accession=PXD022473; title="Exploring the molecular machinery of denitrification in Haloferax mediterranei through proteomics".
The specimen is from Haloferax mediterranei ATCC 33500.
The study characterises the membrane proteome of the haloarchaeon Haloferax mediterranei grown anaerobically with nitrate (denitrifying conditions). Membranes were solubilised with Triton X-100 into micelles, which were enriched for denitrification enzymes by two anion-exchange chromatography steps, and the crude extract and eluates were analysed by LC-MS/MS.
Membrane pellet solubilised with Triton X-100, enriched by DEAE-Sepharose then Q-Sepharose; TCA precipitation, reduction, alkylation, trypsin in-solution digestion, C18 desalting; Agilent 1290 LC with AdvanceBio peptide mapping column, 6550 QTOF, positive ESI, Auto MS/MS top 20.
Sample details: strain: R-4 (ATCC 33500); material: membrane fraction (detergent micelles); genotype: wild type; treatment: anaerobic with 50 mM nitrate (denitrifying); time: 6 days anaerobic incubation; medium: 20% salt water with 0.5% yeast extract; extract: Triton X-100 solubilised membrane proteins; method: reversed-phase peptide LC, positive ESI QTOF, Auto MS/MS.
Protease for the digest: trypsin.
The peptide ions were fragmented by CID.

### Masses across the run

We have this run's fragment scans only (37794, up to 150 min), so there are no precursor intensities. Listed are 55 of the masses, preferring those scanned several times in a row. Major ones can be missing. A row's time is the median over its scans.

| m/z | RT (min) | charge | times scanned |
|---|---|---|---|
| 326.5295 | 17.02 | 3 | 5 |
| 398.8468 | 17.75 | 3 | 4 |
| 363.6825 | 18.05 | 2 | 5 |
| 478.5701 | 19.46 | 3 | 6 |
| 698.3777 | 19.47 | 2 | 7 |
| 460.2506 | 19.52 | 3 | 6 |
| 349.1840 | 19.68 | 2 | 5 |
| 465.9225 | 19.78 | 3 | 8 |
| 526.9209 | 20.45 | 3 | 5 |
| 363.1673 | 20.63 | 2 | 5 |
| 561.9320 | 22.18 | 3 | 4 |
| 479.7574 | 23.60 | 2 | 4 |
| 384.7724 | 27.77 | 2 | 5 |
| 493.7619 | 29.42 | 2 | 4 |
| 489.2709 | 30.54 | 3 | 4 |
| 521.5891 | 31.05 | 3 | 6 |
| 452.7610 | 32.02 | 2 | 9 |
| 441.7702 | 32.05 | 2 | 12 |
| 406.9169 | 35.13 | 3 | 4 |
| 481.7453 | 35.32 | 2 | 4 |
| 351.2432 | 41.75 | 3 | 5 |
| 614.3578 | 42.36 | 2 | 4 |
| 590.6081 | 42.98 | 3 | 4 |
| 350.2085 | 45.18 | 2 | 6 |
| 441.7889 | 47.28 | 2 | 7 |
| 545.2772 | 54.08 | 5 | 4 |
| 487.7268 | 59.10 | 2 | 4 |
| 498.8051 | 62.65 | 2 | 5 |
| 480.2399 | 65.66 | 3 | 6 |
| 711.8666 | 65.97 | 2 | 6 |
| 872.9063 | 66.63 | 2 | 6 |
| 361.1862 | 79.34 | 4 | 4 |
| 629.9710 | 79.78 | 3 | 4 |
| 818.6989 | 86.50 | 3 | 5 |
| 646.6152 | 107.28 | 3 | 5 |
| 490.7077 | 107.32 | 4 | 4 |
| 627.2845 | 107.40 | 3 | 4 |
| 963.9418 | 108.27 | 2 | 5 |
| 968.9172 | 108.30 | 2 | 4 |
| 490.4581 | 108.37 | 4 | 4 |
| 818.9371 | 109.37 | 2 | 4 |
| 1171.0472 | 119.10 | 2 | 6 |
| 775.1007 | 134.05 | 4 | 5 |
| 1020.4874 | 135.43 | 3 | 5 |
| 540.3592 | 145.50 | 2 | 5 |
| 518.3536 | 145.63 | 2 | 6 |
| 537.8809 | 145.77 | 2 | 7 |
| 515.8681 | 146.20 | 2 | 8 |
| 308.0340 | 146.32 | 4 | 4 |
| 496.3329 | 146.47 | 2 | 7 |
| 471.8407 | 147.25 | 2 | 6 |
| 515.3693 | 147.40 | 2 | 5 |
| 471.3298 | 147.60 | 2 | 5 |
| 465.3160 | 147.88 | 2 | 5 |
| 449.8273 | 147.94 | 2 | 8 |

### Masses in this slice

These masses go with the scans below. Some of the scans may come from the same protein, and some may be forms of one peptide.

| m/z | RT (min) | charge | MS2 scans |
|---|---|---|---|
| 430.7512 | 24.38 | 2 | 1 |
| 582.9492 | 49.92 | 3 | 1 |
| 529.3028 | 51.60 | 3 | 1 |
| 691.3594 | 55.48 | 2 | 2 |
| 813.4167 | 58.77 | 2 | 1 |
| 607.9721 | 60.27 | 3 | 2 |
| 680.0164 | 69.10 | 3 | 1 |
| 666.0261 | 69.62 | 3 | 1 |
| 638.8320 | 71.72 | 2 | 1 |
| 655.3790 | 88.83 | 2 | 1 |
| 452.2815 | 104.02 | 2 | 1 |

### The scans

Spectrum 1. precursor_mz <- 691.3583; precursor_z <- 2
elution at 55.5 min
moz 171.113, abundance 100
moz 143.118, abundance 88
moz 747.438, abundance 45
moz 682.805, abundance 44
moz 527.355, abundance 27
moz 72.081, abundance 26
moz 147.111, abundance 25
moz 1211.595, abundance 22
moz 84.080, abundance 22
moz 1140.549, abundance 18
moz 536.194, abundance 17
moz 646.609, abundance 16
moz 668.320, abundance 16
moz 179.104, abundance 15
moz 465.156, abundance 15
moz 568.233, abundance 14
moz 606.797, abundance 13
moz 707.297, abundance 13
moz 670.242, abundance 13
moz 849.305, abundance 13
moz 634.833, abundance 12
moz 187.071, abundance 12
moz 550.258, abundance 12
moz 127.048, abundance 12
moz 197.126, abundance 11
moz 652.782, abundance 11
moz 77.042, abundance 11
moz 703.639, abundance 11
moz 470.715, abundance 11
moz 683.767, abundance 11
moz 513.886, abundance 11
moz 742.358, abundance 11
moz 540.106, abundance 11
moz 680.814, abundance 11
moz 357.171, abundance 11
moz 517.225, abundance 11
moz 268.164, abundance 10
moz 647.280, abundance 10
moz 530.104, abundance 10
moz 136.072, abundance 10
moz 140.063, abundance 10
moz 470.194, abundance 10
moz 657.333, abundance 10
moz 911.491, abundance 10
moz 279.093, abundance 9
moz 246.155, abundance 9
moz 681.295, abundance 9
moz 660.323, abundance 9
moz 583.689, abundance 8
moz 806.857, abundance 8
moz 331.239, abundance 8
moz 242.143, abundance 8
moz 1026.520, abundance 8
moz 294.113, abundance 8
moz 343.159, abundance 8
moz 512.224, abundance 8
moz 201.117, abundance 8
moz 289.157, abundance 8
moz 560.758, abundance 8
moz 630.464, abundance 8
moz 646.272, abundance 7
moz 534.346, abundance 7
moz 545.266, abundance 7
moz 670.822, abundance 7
Call: AVADDYGYPVAIK
Confidence: 0.99
Source protein: Propionyl-CoA carboxylase, biotin carboxylase and biotin-carboxyl carrier subunit (pccA, I3R7G3)
Matched peaks: 72.081 (V immonium), 84.080 (K-NH3 immonium), 143.118 (a_2), 147.111 (y_1), 171.113 (b_2), 268.164 (int PVA), 331.239 (y_3), 357.171 (b_4), 527.355 (y_5), 747.438 (y_7), 1140.549 (y_10), 1211.595 (y_11)

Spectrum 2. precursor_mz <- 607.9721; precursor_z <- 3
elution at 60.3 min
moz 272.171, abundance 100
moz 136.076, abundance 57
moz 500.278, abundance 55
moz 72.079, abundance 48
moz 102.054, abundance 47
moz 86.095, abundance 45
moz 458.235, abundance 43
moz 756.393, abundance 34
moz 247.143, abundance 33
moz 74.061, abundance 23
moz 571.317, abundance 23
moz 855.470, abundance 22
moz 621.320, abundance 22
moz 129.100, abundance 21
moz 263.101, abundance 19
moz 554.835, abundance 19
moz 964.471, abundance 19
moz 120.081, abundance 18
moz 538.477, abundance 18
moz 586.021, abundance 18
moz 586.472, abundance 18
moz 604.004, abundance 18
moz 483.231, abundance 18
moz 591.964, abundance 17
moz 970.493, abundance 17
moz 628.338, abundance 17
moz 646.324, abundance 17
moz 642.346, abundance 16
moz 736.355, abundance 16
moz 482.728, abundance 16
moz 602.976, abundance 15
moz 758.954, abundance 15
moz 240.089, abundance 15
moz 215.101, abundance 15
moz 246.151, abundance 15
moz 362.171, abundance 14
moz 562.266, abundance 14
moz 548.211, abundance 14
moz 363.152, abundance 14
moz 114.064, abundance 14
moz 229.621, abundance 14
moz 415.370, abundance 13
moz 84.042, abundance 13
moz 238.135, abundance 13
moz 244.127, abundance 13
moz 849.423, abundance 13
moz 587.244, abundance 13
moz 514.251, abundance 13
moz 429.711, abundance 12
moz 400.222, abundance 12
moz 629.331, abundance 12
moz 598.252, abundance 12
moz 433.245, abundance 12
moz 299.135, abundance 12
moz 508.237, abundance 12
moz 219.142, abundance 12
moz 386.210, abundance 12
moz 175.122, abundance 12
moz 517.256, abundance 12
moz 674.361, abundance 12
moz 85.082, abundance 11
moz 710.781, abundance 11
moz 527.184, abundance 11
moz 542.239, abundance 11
Call: DKYTIDIDTEQIDPR
Confidence: 0.99
Source protein: Uncharacterized protein (HFX_1950, I3R5Y6)
Matched peaks: 86.095 (L/I immonium), 102.054 (E immonium), 136.076 (Y immonium), 175.122 (y_1), 244.127 (b_2), 272.171 (y_2), 429.711 (y_7^2+), 482.728 (b_8^2+), 483.231 (b_8^2+ isotope), 500.278 (y_4), 508.237 (b_4), 621.320 (b_5), 628.338 (y_5), 736.355 (b_6), 849.423 (b_7), 964.471 (b_8)
Apparently also in the isolation window: VFDVNALPDAR [z=2] - 247.143 (b_2), 362.171 (b_3), 458.235 (y_4), 571.317 (y_5), 756.393 (y_7), 970.493 (y_9)

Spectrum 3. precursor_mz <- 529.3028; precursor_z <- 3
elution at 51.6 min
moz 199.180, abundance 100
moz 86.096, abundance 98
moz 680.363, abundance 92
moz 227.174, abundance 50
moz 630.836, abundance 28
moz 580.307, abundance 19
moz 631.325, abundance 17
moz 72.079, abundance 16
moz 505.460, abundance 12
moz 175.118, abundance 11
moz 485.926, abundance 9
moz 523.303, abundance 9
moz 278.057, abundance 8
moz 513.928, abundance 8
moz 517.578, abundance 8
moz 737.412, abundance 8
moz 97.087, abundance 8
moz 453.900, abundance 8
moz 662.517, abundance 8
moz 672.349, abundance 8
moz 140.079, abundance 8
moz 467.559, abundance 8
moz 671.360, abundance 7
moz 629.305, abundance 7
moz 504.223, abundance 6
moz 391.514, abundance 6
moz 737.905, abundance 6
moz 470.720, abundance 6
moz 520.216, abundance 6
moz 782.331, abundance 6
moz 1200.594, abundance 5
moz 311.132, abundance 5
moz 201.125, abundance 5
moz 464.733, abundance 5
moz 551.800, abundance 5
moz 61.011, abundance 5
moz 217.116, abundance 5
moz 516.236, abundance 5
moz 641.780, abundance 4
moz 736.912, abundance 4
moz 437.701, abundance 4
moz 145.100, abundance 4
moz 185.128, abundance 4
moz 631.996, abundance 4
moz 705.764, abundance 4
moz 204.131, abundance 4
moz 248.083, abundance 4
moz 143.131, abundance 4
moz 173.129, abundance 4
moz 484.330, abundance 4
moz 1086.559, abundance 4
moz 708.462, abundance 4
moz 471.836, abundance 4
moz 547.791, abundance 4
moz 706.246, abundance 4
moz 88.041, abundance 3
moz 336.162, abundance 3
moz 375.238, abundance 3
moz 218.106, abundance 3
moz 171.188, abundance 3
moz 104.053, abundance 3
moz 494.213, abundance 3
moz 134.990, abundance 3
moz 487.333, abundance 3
Call: LIVTGSDREEVLVR
Confidence: 0.90
Source protein: Propionyl-CoA carboxylase, biotin carboxylase and biotin-carboxyl carrier subunit (pccA, I3R7G3)
Matched peaks: 72.079 (V immonium), 86.096 (L/I immonium), 173.129 (int VT-CO), 175.118 (y_1), 199.180 (a_2), 201.125 (int VT), 227.174 (b_2), 523.303 (prec-H2O^3+), 551.800 (y_9^2+), 580.307 (y_10^2+), 630.836 (y_11^2+), 671.360 (y_12-H2O^2+), 680.363 (y_12^2+), 736.912 (y_13^2+)

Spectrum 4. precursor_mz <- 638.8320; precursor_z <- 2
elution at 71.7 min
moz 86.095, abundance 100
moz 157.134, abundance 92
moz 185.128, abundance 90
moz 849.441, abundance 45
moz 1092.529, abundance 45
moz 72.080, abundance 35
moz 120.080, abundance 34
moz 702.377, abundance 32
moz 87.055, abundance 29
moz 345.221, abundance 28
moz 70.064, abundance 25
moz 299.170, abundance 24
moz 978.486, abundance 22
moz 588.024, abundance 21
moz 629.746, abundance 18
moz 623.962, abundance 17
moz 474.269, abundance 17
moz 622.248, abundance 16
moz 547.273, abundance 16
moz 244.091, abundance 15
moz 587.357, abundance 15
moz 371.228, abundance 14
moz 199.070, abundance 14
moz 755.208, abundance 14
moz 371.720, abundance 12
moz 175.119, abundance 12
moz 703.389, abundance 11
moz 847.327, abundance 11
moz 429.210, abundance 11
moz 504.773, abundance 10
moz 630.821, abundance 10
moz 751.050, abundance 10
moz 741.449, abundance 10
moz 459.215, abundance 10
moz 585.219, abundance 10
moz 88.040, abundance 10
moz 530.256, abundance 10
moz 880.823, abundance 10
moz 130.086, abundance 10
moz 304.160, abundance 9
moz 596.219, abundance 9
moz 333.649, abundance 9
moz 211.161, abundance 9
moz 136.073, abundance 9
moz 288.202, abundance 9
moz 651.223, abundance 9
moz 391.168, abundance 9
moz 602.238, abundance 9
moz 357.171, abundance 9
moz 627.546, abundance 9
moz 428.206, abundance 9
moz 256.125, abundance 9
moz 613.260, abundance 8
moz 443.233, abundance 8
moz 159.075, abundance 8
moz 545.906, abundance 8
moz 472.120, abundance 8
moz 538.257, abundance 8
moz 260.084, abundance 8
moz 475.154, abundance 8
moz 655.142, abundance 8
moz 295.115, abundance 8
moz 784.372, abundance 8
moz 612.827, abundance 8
Call: ALNEFDIEGLR
Confidence: 0.99
Source protein: Propionyl-CoA carboxylase, biotin carboxylase and biotin-carboxyl carrier subunit (pccA, I3R7G3)
Matched peaks: 86.095 (L/I immonium), 87.055 (N immonium), 88.040 (D immonium), 120.080 (F immonium), 157.134 (a_2), 175.119 (y_1), 185.128 (b_2), 244.091 (int NE), 288.202 (y_2), 299.170 (b_3), 345.221 (y_3), 474.269 (y_4), 538.257 (y_9-NH3^2+), 702.377 (y_6), 849.441 (y_7), 978.486 (y_8), 1092.529 (y_9)

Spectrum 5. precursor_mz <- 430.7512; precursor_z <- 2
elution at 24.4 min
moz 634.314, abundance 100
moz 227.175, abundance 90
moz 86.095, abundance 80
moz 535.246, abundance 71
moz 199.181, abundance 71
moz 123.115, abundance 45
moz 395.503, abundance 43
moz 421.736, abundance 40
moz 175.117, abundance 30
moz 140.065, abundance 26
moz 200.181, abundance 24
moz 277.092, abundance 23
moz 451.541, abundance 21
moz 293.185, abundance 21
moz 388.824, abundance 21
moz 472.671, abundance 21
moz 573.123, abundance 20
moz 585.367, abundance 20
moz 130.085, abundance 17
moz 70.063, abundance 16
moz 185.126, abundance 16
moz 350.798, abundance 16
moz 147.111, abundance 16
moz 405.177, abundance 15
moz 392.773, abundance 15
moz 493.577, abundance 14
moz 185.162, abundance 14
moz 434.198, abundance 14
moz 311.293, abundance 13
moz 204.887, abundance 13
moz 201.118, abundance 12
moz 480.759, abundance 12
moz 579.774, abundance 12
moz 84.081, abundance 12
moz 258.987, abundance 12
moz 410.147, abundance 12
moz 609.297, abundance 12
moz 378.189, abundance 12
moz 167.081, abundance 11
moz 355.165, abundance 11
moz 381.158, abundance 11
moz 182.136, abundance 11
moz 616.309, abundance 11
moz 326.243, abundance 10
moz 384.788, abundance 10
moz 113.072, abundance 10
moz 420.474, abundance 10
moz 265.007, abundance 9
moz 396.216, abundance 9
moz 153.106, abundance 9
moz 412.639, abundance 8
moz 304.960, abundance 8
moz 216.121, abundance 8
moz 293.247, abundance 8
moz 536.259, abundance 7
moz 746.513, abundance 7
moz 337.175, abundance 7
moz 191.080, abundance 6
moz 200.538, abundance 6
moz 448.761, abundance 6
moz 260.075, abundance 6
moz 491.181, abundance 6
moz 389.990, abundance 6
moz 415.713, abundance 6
Call: LIVTGSDR
Confidence: 0.85
Source protein: Propionyl-CoA carboxylase, biotin carboxylase and biotin-carboxyl carrier subunit (pccA, I3R7G3)
Matched peaks: 86.095 (L/I immonium), 175.117 (y_1), 199.181 (a_2), 227.175 (b_2), 326.243 (b_3), 421.736 (prec-H2O^2+), 434.198 (y_4), 535.246 (y_5), 616.309 (y_6-H2O), 634.314 (y_6)

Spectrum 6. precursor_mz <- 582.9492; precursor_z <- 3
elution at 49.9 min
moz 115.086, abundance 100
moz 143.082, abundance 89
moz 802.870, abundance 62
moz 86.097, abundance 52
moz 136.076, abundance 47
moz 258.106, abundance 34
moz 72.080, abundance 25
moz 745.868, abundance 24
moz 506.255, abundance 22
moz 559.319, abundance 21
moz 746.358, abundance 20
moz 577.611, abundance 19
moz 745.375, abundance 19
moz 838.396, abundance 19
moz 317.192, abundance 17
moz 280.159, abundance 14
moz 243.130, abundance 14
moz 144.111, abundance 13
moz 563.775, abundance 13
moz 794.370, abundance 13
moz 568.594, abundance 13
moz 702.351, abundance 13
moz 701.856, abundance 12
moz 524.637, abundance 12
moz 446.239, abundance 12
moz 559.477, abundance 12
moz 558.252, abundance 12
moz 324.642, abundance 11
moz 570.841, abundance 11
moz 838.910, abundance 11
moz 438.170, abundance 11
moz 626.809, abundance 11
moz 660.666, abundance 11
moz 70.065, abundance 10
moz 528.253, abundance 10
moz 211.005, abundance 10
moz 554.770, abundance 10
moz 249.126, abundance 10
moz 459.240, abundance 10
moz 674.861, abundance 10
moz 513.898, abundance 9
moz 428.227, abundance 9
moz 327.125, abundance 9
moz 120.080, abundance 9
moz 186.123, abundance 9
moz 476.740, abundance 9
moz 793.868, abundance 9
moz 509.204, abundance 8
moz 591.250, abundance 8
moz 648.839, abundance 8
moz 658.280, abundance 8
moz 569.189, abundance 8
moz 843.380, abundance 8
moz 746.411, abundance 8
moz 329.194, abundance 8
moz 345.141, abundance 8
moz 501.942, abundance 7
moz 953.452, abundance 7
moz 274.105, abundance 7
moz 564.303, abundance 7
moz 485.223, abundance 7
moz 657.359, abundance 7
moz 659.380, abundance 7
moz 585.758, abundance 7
Call: AADSYLDHESVIEAAR
Confidence: 0.99
Source protein: Propionyl-CoA carboxylase, biotin carboxylase and biotin-carboxyl carrier subunit (pccA, I3R7G3)
Matched peaks: 72.080 (V immonium), 86.097 (L/I immonium), 115.086 (a_2), 136.076 (Y immonium), 143.082 (b_2), 258.106 (b_3), 274.105 (int ADS), 280.159 (y_5^2+), 317.192 (y_3), 327.125 (b_4-H2O), 345.141 (b_4), 428.227 (y_4-H2O), 446.239 (y_4), 506.255 (y_9^2+), 554.770 (y_10-H2O^2+), 559.319 (y_5), 563.775 (y_10^2+), 585.758 (b_11-H2O^2+), 701.856 (y_12^2+), 702.351 (y_12^2+ isotope), 745.375 (y_13^2+), 793.868 (y_14-H2O^2+), 794.370 (y_14-NH3^2+), 802.870 (y_14^2+), 838.396 (y_15^2+)

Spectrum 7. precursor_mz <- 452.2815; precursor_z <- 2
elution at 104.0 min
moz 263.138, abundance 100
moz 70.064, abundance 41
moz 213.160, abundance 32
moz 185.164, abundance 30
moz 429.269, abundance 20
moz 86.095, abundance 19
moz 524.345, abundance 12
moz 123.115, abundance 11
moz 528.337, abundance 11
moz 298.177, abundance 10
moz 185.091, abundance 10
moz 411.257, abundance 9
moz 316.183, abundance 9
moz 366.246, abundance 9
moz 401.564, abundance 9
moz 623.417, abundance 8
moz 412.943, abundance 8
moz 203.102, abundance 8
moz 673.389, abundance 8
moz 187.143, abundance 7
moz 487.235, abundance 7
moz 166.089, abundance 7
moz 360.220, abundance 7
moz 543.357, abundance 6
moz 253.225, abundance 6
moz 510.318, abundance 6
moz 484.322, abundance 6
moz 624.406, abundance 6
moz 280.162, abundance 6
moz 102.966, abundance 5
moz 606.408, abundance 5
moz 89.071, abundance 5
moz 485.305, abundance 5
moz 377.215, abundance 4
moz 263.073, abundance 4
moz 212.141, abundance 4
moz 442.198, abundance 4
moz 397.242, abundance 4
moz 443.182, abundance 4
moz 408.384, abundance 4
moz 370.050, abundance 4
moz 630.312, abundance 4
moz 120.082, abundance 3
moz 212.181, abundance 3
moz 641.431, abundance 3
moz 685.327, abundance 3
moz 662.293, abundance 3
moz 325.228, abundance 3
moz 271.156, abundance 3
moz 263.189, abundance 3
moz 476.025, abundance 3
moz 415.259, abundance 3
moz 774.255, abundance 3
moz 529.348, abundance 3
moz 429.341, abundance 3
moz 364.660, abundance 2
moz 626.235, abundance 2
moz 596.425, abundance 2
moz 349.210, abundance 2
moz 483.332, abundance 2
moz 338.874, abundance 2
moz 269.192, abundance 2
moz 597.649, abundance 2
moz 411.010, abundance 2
Call: VLTTLIPF
Confidence: 0.95
Source protein: Uncharacterized protein (HFX_1950, I3R5Y6)
Matched peaks: 70.064 (P immonium), 86.095 (L/I immonium), 120.082 (F immonium), 166.089 (y_1), 185.091 (int TT-H2O), 185.164 (a_2), 203.102 (int TT), 213.160 (b_2), 263.138 (y_2), 397.242 (b_4-H2O), 415.259 (b_4), 528.337 (b_5), 623.417 (b_6-H2O), 641.431 (b_6), 673.389 (y_6-H2O)

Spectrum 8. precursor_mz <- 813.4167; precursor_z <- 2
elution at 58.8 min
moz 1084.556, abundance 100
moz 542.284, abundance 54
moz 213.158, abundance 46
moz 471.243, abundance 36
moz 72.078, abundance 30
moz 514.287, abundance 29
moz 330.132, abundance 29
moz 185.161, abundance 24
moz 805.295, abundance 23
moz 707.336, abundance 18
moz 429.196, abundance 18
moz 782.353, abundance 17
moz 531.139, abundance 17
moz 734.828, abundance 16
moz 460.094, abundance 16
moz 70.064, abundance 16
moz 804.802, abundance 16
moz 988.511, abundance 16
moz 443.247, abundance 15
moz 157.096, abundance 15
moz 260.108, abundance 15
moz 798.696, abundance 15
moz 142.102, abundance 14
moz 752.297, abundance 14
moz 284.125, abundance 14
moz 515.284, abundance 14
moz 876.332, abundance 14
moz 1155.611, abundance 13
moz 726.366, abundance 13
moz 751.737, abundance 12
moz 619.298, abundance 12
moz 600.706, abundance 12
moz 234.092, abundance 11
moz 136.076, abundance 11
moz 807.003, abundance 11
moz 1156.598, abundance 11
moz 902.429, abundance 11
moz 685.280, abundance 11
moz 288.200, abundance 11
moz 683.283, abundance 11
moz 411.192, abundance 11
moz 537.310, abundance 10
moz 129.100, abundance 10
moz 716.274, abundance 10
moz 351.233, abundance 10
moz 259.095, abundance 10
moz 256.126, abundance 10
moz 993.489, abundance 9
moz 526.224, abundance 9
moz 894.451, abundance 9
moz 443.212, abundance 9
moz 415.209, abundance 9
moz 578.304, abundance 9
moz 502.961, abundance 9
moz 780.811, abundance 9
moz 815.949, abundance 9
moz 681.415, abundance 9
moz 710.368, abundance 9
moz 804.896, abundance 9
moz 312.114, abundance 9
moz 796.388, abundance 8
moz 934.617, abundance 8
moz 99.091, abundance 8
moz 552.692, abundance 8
Call: VIEEAPSPALSEDLR
Confidence: 0.90
Source protein: Propionyl-CoA carboxylase, biotin carboxylase and biotin-carboxyl carrier subunit (pccA, I3R7G3)
Matched peaks: 70.064 (P immonium), 72.078 (V immonium), 185.161 (a_2), 213.158 (b_2), 256.126 (int APS), 288.200 (y_2), 443.212 (int IEEA), 443.247 (a_4), 471.243 (b_4), 514.287 (a_5), 542.284 (b_5), 578.304 (y_11^2+), 619.298 (y_5), 707.336 (y_13^2+), 726.366 (b_7), 804.896 (prec-NH3^2+), 894.451 (b_9), 1084.556 (y_10), 1155.611 (y_11)

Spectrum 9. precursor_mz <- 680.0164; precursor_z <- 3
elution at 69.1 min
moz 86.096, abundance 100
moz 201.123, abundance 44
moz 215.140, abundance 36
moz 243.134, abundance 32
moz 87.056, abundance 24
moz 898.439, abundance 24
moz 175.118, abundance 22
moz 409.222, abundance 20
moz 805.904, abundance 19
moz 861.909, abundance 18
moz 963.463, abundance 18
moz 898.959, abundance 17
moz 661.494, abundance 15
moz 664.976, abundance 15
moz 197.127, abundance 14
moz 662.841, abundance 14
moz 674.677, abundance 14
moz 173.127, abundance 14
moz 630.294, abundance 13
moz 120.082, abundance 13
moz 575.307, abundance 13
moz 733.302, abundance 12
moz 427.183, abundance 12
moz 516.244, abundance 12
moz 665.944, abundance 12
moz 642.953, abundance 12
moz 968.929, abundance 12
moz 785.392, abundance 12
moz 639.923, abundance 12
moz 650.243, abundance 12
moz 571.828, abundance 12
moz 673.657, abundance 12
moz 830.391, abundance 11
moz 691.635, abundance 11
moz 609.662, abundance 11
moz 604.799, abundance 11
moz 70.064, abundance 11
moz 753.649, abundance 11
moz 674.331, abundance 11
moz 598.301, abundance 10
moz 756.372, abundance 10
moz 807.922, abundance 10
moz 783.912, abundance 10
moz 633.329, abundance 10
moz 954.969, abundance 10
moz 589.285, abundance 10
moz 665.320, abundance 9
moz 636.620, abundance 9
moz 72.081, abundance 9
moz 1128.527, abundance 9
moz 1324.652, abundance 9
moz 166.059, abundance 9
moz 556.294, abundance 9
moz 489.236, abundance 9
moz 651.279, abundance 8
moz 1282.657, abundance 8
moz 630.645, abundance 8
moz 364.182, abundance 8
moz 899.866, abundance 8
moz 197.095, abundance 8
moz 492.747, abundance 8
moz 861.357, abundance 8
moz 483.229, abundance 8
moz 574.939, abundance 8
Call: IENATGKPVGSIDEAFSFR
Confidence: 0.99
Source protein: Uncharacterized protein (HFX_1950, I3R5Y6)
Matched peaks: 70.064 (P immonium), 72.081 (V immonium), 86.096 (L/I immonium), 87.056 (N immonium), 120.082 (F immonium), 173.127 (int SI-CO), 175.118 (y_1), 197.127 (int PV), 201.123 (int SI), 215.140 (a_2), 243.134 (b_2), 409.222 (y_3), 492.747 (y_8^2+), 556.294 (y_4), 575.307 (b_12-H2O^2+), 633.329 (b_13-NH3^2+), 662.841 (y_12^2+), 674.331 (prec-NH3^3+), 756.372 (y_6), 805.904 (y_15^2+), 898.439 (y_17^2+), 1128.527 (y_10), 1282.657 (b_13), 1324.652 (y_12)

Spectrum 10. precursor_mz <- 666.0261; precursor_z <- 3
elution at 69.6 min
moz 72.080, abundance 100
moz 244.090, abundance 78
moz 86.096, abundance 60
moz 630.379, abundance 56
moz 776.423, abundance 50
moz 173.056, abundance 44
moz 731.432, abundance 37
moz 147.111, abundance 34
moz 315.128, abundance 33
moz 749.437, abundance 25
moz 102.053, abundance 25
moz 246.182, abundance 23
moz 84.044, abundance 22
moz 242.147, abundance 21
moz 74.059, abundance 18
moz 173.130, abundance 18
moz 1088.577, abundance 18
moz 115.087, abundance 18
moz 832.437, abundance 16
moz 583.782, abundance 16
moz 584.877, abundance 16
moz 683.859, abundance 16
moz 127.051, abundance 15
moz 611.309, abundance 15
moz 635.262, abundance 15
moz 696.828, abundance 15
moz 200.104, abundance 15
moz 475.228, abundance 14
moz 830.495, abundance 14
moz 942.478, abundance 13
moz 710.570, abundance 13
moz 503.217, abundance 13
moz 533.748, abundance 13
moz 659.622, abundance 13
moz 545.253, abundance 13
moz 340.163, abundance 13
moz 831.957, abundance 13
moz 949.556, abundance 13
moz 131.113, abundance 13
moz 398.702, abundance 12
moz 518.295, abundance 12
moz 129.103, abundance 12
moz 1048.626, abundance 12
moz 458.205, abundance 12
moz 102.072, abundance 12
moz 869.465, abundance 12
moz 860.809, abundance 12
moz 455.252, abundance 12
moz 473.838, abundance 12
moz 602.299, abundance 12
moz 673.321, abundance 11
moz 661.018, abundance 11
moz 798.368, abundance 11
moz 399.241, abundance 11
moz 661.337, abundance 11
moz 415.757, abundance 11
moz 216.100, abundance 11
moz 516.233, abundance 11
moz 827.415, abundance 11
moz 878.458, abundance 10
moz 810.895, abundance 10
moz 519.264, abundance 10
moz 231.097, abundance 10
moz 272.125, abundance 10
Call: IQVEHTVTEEVTGLDVVK
Confidence: 0.99
Source protein: Propionyl-CoA carboxylase, biotin carboxylase and biotin-carboxyl carrier subunit (pccA, I3R7G3)
Matched peaks: 72.080 (V immonium), 74.059 (y_1^2+), 84.044 (E-H2O immonium), 86.096 (L/I immonium), 102.053 (E immonium), 129.103 (y_1-H2O), 147.111 (y_1), 173.130 (y_3^2+), 242.147 (b_2), 246.182 (y_2), 415.757 (y_8^2+), 519.264 (b_9^2+), 583.782 (b_10^2+), 630.379 (y_6), 683.859 (b_12^2+), 731.432 (y_7), 830.495 (y_8), 869.465 (y_16-NH3^2+), 1088.577 (y_10)

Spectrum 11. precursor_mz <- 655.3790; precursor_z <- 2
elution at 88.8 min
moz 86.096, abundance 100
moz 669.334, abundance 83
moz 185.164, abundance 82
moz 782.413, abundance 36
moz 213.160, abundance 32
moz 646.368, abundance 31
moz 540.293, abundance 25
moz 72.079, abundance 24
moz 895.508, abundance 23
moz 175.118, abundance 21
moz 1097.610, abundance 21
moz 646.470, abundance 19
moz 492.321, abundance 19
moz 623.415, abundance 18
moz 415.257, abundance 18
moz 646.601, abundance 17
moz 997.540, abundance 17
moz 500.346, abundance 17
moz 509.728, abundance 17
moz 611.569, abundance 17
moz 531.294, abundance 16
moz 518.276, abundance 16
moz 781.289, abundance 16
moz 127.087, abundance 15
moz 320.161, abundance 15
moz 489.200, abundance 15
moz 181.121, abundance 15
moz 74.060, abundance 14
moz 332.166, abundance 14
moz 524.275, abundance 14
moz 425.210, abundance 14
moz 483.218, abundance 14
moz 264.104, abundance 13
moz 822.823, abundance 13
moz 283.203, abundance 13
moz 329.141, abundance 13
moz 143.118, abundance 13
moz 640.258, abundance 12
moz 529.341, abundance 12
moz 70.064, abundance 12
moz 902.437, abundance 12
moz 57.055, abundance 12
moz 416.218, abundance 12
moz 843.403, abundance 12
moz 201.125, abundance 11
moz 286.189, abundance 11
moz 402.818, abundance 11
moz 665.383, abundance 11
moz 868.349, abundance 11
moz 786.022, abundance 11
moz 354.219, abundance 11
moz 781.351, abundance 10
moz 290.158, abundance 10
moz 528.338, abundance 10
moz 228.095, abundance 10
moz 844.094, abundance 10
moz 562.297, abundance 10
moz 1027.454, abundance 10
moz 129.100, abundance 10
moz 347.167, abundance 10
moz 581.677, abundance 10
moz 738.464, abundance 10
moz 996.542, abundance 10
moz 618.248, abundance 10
Against scan 7, this peptide measures about 406.20 Da heavier. Shared peaks include scan 7's b_2, b_4 and b_5. Moved by the same mass: scan 7's y_2 to 669.334 (y_5 here).
Call: VLTTLIPFSYR
Confidence: 0.99
Source protein: Uncharacterized protein (HFX_1950, I3R5Y6)
Matched peaks: 70.064 (P immonium), 72.079 (V immonium), 74.060 (T immonium), 86.096 (L/I immonium), 175.118 (y_1), 185.164 (a_2), 213.160 (b_2), 415.257 (b_4), 425.210 (y_3), 500.346 (a_5), 528.338 (b_5), 540.293 (y_9-H2O^2+), 623.415 (b_6-H2O), 646.368 (prec-H2O^2+), 669.334 (y_5), 738.464 (b_7), 782.413 (y_6), 895.508 (y_7), 996.542 (y_8), 1097.610 (y_9)

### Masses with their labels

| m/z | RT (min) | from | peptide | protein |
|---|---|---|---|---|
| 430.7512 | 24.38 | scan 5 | LIVTGSDR | pccA |
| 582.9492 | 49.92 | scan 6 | AADSYLDHESVIEAAR | pccA |
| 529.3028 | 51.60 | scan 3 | LIVTGSDREEVLVR | pccA |
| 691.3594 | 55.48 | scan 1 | AVADDYGYPVAIK | pccA |
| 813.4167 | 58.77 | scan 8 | VIEEAPSPALSEDLR | pccA |
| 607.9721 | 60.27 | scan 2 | DKYTIDIDTEQIDPR | Uncharacterized protein (I3R5Y6) |
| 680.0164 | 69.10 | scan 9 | IENATGKPVGSIDEAFSFR | Uncharacterized protein (I3R5Y6) |
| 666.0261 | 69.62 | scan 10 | IQVEHTVTEEVTGLDVVK | pccA |
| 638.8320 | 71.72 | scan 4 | ALNEFDIEGLR | pccA |
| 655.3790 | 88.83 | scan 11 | VLTTLIPFSYR | Uncharacterized protein (I3R5Y6) |
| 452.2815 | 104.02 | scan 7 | VLTTLIPF | Uncharacterized protein (I3R5Y6) |

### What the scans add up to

- Scans 1, 3, 4, 5, 6, 8 and 10: 7 peptides of Propionyl-CoA carboxylase, biotin carboxylase and biotin-carboxyl carrier subunit (pccA, I3R7G3). These scans cover residues 56-71, 146-158, 238-252, 292-309, 388-401 and 405-415 of its 601 residues.
- Scans 2, 7, 9 and 11: 4 peptides of Uncharacterized protein (HFX_1950, I3R5Y6). These scans cover residues 120-164 of its 179 residues.